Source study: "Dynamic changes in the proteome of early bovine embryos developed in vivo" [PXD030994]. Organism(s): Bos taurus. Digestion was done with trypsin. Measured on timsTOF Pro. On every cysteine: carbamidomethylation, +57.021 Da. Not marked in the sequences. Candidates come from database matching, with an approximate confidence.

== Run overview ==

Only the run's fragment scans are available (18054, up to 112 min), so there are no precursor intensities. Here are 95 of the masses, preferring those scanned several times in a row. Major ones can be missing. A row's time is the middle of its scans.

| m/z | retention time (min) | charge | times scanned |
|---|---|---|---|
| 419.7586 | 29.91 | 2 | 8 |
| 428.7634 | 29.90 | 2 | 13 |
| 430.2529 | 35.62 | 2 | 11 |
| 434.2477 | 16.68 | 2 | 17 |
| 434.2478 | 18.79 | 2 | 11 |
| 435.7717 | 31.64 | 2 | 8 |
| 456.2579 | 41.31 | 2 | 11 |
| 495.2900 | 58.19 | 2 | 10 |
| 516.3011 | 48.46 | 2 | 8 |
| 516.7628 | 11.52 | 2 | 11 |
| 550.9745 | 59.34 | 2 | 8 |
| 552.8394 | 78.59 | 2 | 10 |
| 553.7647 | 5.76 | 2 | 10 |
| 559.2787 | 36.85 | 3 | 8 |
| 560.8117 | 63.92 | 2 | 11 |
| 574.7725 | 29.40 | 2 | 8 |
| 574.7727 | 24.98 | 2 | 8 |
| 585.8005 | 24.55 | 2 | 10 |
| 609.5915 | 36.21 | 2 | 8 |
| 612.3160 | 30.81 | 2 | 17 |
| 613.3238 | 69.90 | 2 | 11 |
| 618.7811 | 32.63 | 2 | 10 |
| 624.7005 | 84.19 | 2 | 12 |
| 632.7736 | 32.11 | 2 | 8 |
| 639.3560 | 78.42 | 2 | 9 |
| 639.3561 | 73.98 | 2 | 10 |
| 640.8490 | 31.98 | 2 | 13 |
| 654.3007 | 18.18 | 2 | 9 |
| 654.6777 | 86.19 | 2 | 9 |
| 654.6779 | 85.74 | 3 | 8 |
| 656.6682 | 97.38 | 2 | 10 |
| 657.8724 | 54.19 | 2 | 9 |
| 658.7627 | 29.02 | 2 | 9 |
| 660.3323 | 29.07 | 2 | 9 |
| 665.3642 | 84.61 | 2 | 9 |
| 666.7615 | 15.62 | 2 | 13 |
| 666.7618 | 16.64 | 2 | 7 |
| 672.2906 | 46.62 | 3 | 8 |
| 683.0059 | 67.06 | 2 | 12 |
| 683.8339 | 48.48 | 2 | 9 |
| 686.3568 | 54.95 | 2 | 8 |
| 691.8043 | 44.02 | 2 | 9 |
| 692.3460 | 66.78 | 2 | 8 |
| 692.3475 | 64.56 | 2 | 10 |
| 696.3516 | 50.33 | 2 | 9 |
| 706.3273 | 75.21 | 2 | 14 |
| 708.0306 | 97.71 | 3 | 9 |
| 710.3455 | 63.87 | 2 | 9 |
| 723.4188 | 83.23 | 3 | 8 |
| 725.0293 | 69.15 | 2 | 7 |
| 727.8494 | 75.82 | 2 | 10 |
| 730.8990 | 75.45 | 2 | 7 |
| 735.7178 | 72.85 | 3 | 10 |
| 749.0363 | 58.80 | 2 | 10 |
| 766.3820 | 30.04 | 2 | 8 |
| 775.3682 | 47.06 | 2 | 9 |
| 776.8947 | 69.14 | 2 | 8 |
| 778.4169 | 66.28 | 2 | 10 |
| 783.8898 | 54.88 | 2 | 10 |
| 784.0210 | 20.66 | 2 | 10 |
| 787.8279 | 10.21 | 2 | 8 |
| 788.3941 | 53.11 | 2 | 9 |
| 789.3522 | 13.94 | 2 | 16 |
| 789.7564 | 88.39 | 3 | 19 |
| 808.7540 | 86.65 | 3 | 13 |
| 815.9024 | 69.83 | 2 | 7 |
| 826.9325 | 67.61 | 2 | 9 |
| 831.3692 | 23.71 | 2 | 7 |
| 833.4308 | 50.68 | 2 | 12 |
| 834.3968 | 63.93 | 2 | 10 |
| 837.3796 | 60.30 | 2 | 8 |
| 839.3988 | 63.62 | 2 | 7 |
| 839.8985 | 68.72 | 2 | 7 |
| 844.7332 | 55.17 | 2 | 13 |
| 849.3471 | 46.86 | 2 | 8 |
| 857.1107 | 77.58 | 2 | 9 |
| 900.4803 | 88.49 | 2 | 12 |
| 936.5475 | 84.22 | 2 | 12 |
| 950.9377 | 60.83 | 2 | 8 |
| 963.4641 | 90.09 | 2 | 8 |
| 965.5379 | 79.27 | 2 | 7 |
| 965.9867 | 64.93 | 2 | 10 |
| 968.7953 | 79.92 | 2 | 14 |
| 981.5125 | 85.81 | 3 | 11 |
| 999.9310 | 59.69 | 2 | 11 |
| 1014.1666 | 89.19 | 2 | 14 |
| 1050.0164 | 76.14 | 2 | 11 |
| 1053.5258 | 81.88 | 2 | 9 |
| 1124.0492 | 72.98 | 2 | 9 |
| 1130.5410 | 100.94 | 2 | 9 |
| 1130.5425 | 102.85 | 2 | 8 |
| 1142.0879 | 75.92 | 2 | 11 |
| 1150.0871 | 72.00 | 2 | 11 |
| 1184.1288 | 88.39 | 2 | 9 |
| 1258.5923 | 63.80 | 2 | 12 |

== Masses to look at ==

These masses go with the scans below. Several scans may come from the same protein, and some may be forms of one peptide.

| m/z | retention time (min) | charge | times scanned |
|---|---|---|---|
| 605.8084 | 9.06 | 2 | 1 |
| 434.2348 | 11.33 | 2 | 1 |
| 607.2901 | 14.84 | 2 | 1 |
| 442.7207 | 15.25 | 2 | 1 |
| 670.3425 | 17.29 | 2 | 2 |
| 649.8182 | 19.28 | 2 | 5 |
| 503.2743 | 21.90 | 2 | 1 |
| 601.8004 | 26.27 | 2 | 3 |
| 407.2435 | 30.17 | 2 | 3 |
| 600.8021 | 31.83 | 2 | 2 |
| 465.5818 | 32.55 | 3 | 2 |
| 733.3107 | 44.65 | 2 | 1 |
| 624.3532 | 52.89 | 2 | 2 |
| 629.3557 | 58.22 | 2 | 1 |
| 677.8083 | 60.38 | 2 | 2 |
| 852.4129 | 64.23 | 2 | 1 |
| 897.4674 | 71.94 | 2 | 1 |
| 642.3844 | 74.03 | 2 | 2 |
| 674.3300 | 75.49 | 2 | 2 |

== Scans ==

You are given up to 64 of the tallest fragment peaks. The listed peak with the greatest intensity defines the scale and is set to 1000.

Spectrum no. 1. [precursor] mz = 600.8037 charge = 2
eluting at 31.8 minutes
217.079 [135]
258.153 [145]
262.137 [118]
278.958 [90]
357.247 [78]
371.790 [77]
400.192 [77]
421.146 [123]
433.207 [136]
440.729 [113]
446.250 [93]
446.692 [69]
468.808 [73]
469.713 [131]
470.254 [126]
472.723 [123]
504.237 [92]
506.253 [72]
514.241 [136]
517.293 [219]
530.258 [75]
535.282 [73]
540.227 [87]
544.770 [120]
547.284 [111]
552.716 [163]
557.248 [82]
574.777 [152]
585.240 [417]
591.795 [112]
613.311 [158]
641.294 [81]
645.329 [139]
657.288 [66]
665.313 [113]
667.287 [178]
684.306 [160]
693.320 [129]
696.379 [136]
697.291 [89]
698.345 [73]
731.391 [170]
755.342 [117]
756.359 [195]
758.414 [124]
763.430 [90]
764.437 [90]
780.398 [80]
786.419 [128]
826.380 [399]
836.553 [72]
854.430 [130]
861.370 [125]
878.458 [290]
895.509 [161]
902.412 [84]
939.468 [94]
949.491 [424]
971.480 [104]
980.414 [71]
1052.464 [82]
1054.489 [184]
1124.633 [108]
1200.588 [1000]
Best hit: NHADFVAALDK
Posterior probability: 0.99
Next best: none close
Source protein: Cullin-1 (LOC112446327, A0AAA9TP30)
Annotation: 1200.59 [prec], 949.49 [y9], 585.24 [b5], 826.38 [b8], 878.46 [y8], 517.29 [y5], 1054.49 [b10], 667.29 [b6-NH3], 684.31 [b6], 433.21 [ADFV internal], 421.15 [b4-NH3], 262.14 [y2], 755.34 [b7], 591.80 [prec-H2O(2+)], 939.47 [b9], 763.43 [y7], 557.25 [a5]

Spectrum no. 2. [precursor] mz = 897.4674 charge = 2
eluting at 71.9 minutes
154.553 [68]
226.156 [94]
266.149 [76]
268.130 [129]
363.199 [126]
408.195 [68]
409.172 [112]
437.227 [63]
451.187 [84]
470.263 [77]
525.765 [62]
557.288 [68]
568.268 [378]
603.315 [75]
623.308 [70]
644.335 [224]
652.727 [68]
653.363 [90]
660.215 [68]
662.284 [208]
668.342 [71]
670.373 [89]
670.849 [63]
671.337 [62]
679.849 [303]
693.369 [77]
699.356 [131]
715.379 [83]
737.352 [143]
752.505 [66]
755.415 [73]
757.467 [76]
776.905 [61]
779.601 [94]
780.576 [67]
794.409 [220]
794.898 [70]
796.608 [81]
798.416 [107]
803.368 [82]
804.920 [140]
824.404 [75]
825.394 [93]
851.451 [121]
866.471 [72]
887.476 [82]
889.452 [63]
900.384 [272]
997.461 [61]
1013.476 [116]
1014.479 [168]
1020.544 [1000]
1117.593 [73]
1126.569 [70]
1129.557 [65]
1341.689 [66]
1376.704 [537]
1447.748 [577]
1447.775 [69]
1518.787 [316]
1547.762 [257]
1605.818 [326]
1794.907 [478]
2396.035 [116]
Best hit: DISQVGHVALPSTAAASLG
Posterior probability: 0.90
Next best: none close
Source protein: UPF0449 protein C19orf25 homolog (Q1LZF3)
Annotation: 1020.54 [b10], 1447.75 [b15], 1376.70 [b14], 1605.82 [b17], 1518.79 [b16], 679.85 [b14-H2O(2+)], 644.34 [b13-H2O(2+)], 794.41 [b17-H2O(2+)], 737.35 [b7], 715.38 [b15-H2O(2+)], 887.48 [y10], 1117.59 [b11], 794.90 [b17-NH3(2+)], 889.45 [b9-H2O]

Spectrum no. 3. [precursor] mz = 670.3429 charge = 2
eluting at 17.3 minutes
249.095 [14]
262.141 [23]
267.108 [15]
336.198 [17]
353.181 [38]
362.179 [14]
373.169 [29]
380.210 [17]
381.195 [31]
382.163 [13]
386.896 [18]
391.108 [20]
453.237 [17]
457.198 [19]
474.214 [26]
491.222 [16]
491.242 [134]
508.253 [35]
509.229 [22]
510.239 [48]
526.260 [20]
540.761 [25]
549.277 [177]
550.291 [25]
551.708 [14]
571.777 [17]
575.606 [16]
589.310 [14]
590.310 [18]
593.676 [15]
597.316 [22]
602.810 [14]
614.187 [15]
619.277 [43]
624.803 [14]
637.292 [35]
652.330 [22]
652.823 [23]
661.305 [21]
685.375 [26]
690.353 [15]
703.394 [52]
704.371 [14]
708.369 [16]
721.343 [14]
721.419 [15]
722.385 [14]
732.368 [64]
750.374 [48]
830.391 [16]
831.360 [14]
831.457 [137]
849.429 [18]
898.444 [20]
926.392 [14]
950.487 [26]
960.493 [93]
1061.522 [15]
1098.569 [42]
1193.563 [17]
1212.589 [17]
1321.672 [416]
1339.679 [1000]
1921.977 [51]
Best hit: ELHEQLVTQDK
Posterior probability: 0.99
Next best: none close
Source protein: Carnitine O-palmitoyltransferase 2, mitochondrial (CPT2, Q2KJB7)
Annotation: 1339.68 [prec], 549.28 [y9(2+)], 831.46 [y7], 491.24 [y4], 960.49 [y8], 732.37 [b6-H2O], 703.39 [y6], 750.37 [b6], 619.28 [b5-H2O], 637.29 [b5], 373.17 [y3-NH3], 474.21 [y4-NH3], 685.38 [y6-H2O], 950.49 [b8], 540.76 [y9-NH3(2+)], 262.14 [y2], 597.32 [y10-NH3(2+)], 509.23 [b4], 849.43 [b7], 590.31 [y5], 1193.56 [b10], 491.22 [b4-H2O], 1061.52 [b9-NH3], 362.18 [b3-H2O]

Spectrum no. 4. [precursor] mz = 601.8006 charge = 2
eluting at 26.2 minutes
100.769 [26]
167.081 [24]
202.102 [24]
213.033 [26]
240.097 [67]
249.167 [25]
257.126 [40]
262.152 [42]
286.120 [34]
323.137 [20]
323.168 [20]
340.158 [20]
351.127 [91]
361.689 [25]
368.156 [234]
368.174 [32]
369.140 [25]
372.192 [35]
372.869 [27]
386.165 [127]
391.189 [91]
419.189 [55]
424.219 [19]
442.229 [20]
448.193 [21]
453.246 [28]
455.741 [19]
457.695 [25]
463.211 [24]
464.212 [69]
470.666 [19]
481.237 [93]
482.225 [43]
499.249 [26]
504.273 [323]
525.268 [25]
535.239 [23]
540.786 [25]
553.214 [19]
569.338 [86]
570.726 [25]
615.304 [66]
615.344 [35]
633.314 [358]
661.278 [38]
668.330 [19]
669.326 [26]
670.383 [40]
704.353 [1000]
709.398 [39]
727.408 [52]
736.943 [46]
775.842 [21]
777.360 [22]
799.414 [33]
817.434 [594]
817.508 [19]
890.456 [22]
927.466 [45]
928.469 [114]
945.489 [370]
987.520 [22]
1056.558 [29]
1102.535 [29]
Best hit: EQQLAEIESR
Posterior probability: 0.99
Next best: none close
Source protein: Uncharacterized protein (LOC515570, F1MF76)
Annotation: 704.35 [y6], 817.43 [y7], 945.49 [y8], 633.31 [y5], 504.27 [y4], 368.16 [b3-H2O], 386.17 [b3], 928.47 [y8-NH3], 481.24 [b4-H2O], 391.19 [y3], 240.10 [b2-H2O], 615.30 [y5-H2O], 482.23 [b4-NH3], 262.15 [y2], 799.41 [y7-H2O], 499.25 [b4], 369.14 [b3-NH3], 442.23 [QLAE internal]

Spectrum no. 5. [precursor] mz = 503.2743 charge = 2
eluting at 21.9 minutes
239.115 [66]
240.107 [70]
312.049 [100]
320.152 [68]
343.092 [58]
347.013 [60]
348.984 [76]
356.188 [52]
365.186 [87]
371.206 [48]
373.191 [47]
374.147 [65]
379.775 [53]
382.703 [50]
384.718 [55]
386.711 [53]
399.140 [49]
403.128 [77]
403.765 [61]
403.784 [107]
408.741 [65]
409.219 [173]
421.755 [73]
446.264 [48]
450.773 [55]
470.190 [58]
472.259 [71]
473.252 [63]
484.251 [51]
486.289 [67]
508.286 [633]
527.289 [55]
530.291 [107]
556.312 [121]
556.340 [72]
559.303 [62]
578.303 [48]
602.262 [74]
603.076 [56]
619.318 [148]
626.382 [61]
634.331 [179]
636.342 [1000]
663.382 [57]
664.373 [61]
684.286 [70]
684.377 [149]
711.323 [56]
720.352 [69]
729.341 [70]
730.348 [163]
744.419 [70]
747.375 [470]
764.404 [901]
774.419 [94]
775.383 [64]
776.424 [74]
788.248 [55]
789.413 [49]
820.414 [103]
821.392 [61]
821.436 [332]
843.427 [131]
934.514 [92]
Best hit: AGIQQVYAR
Posterior probability: 0.99
Next best: none close
Source protein: Cullin-1 (LOC112446327, A0AAA9TP30)
Annotation: 636.34 [y5], 764.40 [y6], 508.29 [y4], 747.38 [y6-NH3], 409.22 [y3], 619.32 [y5-NH3], 934.51 [y8], 382.70 [y6(2+)]

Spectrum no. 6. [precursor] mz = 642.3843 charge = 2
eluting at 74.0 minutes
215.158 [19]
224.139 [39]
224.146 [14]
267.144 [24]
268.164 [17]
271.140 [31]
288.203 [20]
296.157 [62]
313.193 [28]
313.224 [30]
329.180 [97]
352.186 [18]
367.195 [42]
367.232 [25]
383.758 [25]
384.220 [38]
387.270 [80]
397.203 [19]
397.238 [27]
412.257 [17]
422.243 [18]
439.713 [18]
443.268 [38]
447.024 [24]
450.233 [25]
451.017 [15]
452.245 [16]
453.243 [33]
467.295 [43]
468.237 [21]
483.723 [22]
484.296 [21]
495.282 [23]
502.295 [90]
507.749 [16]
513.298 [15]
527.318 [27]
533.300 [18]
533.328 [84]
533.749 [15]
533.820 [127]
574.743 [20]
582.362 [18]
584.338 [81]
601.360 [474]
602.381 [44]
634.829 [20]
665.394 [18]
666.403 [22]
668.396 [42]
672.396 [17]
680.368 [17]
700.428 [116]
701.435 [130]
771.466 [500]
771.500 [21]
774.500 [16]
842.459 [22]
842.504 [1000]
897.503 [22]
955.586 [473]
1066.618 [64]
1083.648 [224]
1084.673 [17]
Best hit: unknown

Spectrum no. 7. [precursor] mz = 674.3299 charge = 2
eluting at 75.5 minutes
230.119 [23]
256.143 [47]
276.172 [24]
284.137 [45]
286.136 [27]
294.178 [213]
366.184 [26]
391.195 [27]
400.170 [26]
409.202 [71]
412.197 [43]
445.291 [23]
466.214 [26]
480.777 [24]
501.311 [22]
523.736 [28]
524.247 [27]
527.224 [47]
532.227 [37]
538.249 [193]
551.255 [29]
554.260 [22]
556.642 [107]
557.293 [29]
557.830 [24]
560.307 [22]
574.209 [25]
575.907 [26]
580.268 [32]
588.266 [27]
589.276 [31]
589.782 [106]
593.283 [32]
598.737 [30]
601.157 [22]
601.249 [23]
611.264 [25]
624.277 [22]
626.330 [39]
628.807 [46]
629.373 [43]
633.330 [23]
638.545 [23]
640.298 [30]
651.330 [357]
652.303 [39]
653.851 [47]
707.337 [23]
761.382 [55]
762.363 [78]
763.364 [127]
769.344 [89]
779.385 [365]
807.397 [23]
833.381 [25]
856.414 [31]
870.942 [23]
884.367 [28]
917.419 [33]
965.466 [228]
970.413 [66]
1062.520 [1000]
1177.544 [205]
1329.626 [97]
Best hit: GLDPWQLEDFK
Posterior probability: 0.99
Next best: none close
Source protein: NLR family pyrin domain containing 13 (NLRP13, G3MYV6)
Annotation: 1062.52 [y8], 779.39 [y6], 651.33 [y5], 965.47 [y7], 294.18 [y2], 1177.54 [y9], 538.25 [y4], 769.34 [PWQLED internal], 762.36 [y6-NH3], 409.20 [y3], 761.38 [y6-H2O], 256.14 [PW-CO internal], 527.22 [DPWQ internal], 284.14 [PW internal], 412.20 [PWQ internal], 580.27 [y9-H2O(2+)], 589.28 [y9(2+)], 551.26 [b5-H2O], 391.20 [y3-H2O], 286.14 [b3], 633.33 [y5-H2O]

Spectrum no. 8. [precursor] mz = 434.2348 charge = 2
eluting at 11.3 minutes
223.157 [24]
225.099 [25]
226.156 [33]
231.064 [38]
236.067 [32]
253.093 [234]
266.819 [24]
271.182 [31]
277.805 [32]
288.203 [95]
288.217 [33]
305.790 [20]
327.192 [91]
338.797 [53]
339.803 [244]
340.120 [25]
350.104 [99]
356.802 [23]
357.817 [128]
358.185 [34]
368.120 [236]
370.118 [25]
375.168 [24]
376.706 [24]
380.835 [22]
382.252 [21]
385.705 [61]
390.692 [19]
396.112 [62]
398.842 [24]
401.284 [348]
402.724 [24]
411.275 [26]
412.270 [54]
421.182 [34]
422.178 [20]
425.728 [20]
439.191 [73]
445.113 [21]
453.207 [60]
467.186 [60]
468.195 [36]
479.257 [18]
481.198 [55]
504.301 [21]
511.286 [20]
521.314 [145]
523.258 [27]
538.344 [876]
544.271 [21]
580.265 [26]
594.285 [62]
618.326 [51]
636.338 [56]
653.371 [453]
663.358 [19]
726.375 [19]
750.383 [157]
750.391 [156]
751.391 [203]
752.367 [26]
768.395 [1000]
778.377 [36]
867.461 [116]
Best hit: VDDHIIR
Posterior probability: 0.99
Next best: none close
Source protein: Semaphorin 3A (SEMA3A, A0A3Q1MQE8)
Annotation: 768.40 [y6], 538.34 [y4], 653.37 [y5], 401.28 [y3], 368.12 [DDH internal], 253.09 [DH internal], 750.39 [y6-H2O], 521.31 [y4-NH3], 867.46 [prec], 288.20 [y2], 327.19 [y5(2+)], 439.19 [a4], 467.19 [b4], 636.34 [y5-NH3], 481.20 [DDHI internal], 580.27 [b5], 225.10 [DH-CO internal], 479.26 [DHII internal]

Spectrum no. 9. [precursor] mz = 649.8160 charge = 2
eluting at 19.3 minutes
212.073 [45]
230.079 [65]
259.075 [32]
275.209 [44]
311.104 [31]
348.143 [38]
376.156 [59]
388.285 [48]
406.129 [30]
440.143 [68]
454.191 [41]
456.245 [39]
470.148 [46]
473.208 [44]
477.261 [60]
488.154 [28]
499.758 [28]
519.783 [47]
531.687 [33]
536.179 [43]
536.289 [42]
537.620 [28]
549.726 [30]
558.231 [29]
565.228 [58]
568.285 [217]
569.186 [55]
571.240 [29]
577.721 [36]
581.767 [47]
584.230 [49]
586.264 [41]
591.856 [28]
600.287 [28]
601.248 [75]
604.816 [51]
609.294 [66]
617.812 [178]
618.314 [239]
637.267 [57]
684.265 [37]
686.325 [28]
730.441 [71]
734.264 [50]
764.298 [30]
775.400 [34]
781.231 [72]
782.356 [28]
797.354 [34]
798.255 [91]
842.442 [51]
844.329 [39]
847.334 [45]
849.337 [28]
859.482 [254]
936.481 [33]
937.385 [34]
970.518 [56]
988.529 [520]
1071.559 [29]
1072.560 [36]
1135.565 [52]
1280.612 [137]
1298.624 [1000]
Best hit: YM[Oxidation]EENDLLKK
Posterior probability: 0.99
Next best: none close
Source protein: B-cell receptor-associated protein (BCAP31, Q5E9F1)
Annotation: 1298.62 [prec], 988.53 [y8], 859.48 [y7], 618.31 [prec-CH4SO(2+) M+1], 568.29 [y9(2+)], 617.81 [prec-CH4SO(2+)], 798.26 [b6], 781.23 [b6-NH3], 730.44 [y6], 440.14 [b3], 970.52 [y8-H2O], 569.19 [b4], 1135.57 [y9], 842.44 [y7-NH3], 388.29 [y3], 275.21 [y2], 456.25 [NDLL internal], 1072.56 [y9-CH4SO M+1], 311.10 [b2], 1071.56 [y9-CH4SO]

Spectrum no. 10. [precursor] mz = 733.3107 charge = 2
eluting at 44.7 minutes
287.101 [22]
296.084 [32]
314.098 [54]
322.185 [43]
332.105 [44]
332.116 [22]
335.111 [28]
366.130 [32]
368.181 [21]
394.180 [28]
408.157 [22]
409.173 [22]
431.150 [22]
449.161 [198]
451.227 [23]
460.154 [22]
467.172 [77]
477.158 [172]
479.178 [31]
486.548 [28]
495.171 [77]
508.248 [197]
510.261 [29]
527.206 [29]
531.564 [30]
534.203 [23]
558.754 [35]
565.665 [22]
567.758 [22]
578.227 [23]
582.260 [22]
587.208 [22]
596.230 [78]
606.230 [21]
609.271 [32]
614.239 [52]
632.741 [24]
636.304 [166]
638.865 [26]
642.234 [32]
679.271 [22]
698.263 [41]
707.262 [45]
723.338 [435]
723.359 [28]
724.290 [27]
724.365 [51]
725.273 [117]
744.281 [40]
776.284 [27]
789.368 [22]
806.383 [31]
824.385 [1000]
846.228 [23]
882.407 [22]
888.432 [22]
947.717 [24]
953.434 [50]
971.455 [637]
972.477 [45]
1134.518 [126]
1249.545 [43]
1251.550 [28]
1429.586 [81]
Best hit: ESDYFTSQGEFR
Posterior probability: 0.99
Next best: none close
Source protein: Dolichyl-diphosphooligosaccharide--protein glycosyltransferase subunit STT3B (STT3B, A5D7G6)
Annotation: 824.39 [y7], 971.46 [y8], 723.34 [y6], 508.25 [y4], 477.16 [b4-H2O], 636.30 [y5], 1134.52 [y9], 725.27 [b6-H2O], 467.17 [a4], 495.17 [b4], 314.10 [b3-H2O], 614.24 [a5], 953.43 [y8-H2O], 332.11 [b3], 1249.55 [y10], 322.19 [y2], 558.75 [y9-H2O(2+)], 366.13 [SDY internal], 642.23 [b5], 806.38 [y7-H2O], 527.21 [DYFT internal], 451.23 [y3], 567.76 [y9(2+)]

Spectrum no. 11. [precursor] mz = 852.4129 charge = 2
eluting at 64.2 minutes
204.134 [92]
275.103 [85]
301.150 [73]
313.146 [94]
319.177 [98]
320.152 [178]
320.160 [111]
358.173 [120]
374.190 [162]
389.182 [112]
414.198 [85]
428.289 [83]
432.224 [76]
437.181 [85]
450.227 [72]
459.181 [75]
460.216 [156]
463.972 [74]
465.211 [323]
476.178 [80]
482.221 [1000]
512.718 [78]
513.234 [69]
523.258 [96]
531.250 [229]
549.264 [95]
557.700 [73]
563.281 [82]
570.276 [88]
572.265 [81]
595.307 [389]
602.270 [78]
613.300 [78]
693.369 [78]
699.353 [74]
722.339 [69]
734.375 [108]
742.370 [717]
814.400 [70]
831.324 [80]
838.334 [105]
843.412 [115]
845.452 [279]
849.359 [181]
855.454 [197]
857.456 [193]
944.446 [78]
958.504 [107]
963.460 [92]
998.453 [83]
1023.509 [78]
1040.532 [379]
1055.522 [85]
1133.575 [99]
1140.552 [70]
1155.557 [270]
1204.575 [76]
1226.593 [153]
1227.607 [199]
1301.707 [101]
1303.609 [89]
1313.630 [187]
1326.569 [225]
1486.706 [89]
Best hit: FATASADGQIFIYDGK
Posterior probability: 0.99
Next best: none close
Source protein: WD repeat-containing protein 1 (WDR1, Q2KJH4)
Annotation: 482.22 [y4], 742.37 [y6], 595.31 [y5], 1040.53 [y9], 1155.56 [y10], 531.25 [b6-H2O], 1227.61 [y11 M+1], 855.45 [y7], 1313.63 [y12], 849.36 [b9], 460.22 [b5-H2O], 1226.59 [y11], 843.41 [prec-H2O(2+)], 320.16 [b3], 549.26 [b6], 204.13 [y2], 414.20 [DGQI internal], 944.45 [b10-H2O], 1023.51 [y9-NH3], 1204.58 [b12-H2O], 301.15 [y3-H2O]

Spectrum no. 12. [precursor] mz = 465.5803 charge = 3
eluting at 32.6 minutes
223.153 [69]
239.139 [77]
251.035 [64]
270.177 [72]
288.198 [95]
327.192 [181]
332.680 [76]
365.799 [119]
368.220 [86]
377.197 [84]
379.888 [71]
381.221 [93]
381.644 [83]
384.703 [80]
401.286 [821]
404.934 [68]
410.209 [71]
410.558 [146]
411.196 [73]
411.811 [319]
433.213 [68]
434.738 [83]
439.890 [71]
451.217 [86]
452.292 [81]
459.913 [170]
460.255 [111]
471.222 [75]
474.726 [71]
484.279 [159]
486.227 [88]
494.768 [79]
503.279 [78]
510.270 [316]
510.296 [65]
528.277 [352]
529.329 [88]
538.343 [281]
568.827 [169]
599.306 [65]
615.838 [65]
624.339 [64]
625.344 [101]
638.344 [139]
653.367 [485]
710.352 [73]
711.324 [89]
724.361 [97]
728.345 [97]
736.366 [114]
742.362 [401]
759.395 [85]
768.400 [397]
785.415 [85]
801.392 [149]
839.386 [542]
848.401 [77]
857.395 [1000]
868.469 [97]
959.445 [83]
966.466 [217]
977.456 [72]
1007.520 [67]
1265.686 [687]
Relative to scan 8, this peptide measures about 527.26 Da heavier. The peaks in common include scan 8's y2, y3, y4, y5, y5(2+) and y6.
Best hit: EEIRVDDHIIR
Posterior probability: 0.99
Next best: none close
Source protein: Semaphorin 3A (SEMA3A, A0A3Q1MQE8)
Annotation: 857.40 [b7], 401.29 [y3], 1265.69 [y10], 839.39 [b7-H2O], 653.37 [y5], 742.36 [b6], 768.40 [y6], 528.28 [b4], 510.27 [b4-H2O], 538.34 [y4], 327.19 [y5(2+)], 459.91 [prec-NH3(3+)], 568.83 [y9(2+)], 724.36 [b6-H2O], 288.20 [y2], 486.23 [RVDD internal], 384.70 [y6(2+)], 503.28 [y8-H2O(2+)], 624.34 [y10-H2O(2+)]

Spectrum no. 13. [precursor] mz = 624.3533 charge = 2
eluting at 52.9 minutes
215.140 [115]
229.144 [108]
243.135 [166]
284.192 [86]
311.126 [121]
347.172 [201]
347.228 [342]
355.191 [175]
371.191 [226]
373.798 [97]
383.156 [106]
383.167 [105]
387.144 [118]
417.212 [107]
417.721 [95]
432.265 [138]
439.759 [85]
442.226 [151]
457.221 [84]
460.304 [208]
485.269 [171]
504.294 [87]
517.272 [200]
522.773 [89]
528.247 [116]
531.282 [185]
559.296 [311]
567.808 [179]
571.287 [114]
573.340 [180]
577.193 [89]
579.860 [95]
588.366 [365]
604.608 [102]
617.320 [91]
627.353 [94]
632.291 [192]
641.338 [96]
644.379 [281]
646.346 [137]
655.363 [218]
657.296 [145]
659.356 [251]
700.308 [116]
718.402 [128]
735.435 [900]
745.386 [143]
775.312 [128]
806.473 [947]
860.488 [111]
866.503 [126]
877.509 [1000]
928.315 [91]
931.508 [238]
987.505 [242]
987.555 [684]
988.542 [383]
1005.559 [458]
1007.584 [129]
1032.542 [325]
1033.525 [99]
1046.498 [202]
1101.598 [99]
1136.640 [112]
Best hit: IEQAAFQIISK
Posterior probability: 0.99
Next best: none close
Source protein: A-kinase anchoring protein 1 (AKAP1, E1BMU6)
Annotation: 877.51 [y8], 806.47 [y7], 735.44 [y6], 987.56 [y9-H2O], 1005.56 [y9], 988.54 [y9-NH3], 588.37 [y5], 347.23 [y3], 559.30 [y10-NH3(2+)], 371.19 [b3], 460.30 [y4], 347.17 [AFQ internal], 567.81 [y10(2+)], 243.14 [b2], 442.23 [b4], 718.40 [y6-NH3], 215.14 [a2], 860.49 [y8-NH3], 1101.60 [b10]

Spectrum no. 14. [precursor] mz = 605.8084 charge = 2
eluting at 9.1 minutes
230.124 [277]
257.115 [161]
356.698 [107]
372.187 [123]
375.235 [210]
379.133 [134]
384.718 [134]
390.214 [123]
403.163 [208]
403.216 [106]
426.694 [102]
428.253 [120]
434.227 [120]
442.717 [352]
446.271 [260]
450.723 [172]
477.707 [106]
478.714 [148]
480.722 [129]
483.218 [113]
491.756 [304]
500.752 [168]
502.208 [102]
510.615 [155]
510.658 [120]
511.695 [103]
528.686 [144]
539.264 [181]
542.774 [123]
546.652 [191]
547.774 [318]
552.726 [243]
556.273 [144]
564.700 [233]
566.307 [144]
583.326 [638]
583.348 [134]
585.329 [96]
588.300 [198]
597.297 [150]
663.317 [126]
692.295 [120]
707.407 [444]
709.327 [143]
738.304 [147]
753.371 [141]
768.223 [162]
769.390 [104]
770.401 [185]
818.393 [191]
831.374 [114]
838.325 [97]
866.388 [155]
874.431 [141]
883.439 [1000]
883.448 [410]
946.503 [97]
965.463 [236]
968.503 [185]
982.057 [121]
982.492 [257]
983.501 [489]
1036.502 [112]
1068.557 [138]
Best hit: VEVNGEHATVR
Posterior probability: 0.99
Next best: none close
Source protein: Tubulin-specific chaperone E (TBCE, Q32KS0)
Annotation: 883.44 [y8], 583.33 [y5], 547.77 [y10-NH3(2+)], 491.76 [y9(2+)], 446.27 [y4], 982.49 [y9], 965.46 [y9-NH3], 375.24 [y3], 818.39 [b8-H2O], 597.30 [prec-NH3(2+)], 556.27 [y10(2+)], 566.31 [y5-NH3], 1036.50 [b10], 769.39 [y7]

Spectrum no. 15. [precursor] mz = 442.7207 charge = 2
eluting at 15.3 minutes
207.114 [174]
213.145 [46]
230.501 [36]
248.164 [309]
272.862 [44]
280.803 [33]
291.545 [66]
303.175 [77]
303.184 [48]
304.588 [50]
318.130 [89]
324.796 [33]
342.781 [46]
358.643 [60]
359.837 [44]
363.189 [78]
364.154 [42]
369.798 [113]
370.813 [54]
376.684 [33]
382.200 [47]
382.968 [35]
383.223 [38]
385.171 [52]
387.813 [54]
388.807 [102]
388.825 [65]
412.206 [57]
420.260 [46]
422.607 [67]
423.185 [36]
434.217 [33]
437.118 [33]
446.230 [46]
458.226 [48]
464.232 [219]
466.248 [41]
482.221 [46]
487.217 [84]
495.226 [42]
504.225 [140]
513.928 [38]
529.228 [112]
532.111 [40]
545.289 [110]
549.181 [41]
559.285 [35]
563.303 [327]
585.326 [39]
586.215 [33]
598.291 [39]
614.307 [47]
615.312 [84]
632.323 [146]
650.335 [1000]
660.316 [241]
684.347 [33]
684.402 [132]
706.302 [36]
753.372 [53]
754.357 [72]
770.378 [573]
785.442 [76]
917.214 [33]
Best hit: SFSVTDTK
Posterior probability: 0.99
Next best: none close
Source protein: NACHT domain-containing protein (LOC100301263, G3N2C1)
Annotation: 650.34 [y6], 563.30 [y5], 248.16 [y2], 464.23 [y4], 207.11 [a2], 632.32 [y6-H2O], 545.29 [y5-H2O], 318.13 [TDT internal], 363.19 [y3], 446.23 [y4-H2O]

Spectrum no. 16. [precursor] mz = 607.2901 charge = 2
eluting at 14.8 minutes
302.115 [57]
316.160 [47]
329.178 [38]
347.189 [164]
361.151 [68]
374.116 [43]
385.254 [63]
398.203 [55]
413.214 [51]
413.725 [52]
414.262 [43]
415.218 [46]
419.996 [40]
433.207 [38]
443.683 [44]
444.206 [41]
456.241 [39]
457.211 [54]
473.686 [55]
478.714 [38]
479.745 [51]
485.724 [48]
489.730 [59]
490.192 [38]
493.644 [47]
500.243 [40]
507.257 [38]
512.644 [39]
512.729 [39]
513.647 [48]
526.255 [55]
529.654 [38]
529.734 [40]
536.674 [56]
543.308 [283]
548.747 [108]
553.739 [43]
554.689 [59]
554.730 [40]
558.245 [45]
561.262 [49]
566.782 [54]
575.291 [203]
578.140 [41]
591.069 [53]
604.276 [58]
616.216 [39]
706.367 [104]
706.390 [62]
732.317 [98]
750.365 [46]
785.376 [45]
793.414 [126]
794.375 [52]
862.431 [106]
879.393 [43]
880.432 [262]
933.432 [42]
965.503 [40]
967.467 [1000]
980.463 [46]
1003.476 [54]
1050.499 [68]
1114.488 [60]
Best hit: VM[Oxidation]SSSYPVEAK
Posterior probability: 0.99
Next best: none close
Source protein: Nucleoporin NDC1 (NDC1, A0A3Q1M337)
Annotation: 967.47 [y9], 543.31 [y5], 880.43 [y8], 347.19 [y3], 793.41 [y7], 548.75 [y10-H2O(2+)], 862.43 [y8-H2O], 706.37 [y6], 1050.50 [y10-CH4SO], 1114.49 [y10], 444.21 [b5-CH4SO], 329.18 [y3-H2O], 490.19 [b5-H2O]

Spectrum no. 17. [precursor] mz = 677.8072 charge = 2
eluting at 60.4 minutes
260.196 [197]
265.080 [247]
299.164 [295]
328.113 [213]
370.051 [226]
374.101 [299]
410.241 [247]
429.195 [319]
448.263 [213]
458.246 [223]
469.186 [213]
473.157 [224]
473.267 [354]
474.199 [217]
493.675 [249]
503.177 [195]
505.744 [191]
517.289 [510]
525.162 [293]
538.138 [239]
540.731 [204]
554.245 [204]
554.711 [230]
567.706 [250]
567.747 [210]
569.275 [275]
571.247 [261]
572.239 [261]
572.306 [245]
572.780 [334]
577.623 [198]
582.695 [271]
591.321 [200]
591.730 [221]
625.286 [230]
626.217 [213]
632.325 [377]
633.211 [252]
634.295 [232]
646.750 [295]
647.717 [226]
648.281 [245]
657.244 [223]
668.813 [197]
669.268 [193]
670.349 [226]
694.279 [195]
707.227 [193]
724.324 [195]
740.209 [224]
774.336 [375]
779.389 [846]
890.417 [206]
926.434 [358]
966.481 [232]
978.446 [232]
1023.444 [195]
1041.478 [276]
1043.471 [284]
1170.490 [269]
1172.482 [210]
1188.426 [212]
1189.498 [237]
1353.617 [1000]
Best hit: ALEDM[Oxidation]FDALEGK
Posterior probability: 0.90
Next best: none close
Source protein: Carnitine O-palmitoyltransferase 2, mitochondrial (CPT2, Q2KJB7)
Annotation: 779.39 [y7], 517.29 [y5], 632.33 [y6], 926.43 [y8], 429.20 [b4], 1170.49 [y10], 668.81 [prec-H2O(2+)], 1023.44 [y9-H2O]

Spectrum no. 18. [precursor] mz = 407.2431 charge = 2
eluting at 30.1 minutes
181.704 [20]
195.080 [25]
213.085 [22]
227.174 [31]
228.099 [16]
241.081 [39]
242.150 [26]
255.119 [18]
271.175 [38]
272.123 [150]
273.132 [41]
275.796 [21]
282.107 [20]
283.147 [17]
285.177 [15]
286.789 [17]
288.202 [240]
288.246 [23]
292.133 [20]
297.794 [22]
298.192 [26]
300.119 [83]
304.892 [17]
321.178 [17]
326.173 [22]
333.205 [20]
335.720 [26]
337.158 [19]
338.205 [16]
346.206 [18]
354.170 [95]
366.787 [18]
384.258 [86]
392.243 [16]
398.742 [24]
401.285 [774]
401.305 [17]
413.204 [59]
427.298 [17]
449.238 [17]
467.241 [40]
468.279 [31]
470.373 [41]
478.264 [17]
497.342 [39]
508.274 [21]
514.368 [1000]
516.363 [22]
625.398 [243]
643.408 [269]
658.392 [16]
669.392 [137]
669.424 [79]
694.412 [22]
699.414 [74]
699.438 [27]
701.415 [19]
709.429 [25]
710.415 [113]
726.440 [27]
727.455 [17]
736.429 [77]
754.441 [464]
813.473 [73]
Best hit: DPSLLLR
Posterior probability: 0.90
Next best: none close
Source protein: Bone morphogenetic protein 15 (BMP15, Q6PX77)
Annotation: 514.37 [y4], 401.29 [y3], 288.20 [y2], 272.12 [a3], 384.26 [y3-NH3], 300.12 [b3], 413.20 [b4], 497.34 [y4-NH3], 271.18 [y2-NH3], 227.17 [LL internal], 195.08 [b2-H2O], 213.09 [b2], 508.27 [b5-H2O], 282.11 [b3-H2O]

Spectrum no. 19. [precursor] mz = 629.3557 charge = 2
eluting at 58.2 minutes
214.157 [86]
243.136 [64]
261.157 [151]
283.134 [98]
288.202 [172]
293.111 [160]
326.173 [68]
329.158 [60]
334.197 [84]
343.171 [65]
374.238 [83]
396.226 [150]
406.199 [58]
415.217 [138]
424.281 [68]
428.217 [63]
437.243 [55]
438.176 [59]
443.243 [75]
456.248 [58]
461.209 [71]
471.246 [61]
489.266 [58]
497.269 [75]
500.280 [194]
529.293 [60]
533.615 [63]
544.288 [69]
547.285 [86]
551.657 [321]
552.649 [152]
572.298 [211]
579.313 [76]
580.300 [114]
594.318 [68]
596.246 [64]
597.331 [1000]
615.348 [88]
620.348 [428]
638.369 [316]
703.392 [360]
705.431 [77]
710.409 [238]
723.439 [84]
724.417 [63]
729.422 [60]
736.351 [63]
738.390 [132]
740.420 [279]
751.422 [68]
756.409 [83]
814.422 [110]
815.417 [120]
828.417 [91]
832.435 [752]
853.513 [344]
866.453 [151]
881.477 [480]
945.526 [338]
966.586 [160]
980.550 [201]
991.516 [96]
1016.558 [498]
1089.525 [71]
Best hit: QLALETIDINK
Posterior probability: 0.99
Next best: none close
Source protein: Splicing factor 3A subunit 2 (SF3A2, A5PJN8)
Annotation: 832.44 [y7], 1016.56 [y9], 620.35 [prec-H2O(2+)], 703.39 [y6], 945.53 [y8], 261.16 [y2], 866.45 [b8-H2O], 415.22 [ALET internal], 815.42 [y7-NH3], 814.42 [y7-H2O], 214.16 [a2], 374.24 [y3], 751.42 [b7-H2O], 489.27 [y4]
Looks chimeric with: IYVGNLPPDIR, 2+, precursor 628.85. Ions: 288.20 [y2], 500.28 [y4], 547.29 [b5], 597.33 [y5], 881.48 [y8], 980.55 [y9]

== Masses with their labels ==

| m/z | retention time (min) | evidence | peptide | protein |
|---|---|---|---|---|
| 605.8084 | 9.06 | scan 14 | VEVNGEHATVR | TBCE |
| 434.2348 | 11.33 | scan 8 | VDDHIIR | SEMA3A |
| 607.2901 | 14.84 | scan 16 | VM[Oxidation]SSSYPVEAK | NDC1 |
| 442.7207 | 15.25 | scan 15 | SFSVTDTK | NACHT domain-containing protein (G3N2C1) |
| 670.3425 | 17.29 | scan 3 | ELHEQLVTQDK | CPT2 |
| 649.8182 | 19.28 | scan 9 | YM[Oxidation]EENDLLKK | BCAP31 |
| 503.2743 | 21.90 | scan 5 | AGIQQVYAR | Cullin-1 (A0AAA9TP30) |
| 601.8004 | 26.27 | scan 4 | EQQLAEIESR | Uncharacterized protein (F1MF76) |
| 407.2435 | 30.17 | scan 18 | DPSLLLR | BMP15 |
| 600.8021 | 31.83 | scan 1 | NHADFVAALDK | Cullin-1 (A0AAA9TP30) |
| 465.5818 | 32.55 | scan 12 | EEIRVDDHIIR | SEMA3A |
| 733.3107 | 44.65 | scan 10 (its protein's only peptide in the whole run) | ESDYFTSQGEFR | STT3B (rests on one peptide) |
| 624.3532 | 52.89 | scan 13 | IEQAAFQIISK | AKAP1 |
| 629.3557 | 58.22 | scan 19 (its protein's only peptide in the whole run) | QLALETIDINK | SF3A2 (rests on one peptide) |
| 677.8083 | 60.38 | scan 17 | ALEDM[Oxidation]FDALEGK | CPT2 |
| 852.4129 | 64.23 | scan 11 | FATASADGQIFIYDGK | WDR1 |
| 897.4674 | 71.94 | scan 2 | DISQVGHVALPSTAAASLG | UPF0449 protein C19orf25 homolog (Q1LZF3) |
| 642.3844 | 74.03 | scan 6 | no label | - |
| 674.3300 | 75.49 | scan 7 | GLDPWQLEDFK | NLRP13 |

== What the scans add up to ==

- Scans 1 and 5: 2 peptides of Cullin-1 (LOC112446327, A0AAA9TP30). These scans cover residues 26-34 and 378-388 of its 767 residues.
- Scans 3 and 17: 2 peptides of Carnitine O-palmitoyltransferase 2, mitochondrial (CPT2, Q2KJB7). These scans cover residues 94-104 and 643-654 of its 658 residues.
- Scans 8 and 12: 2 peptides of Semaphorin 3A (SEMA3A, A0A3Q1MQE8). These scans cover residues 677-687 of its 829 residues.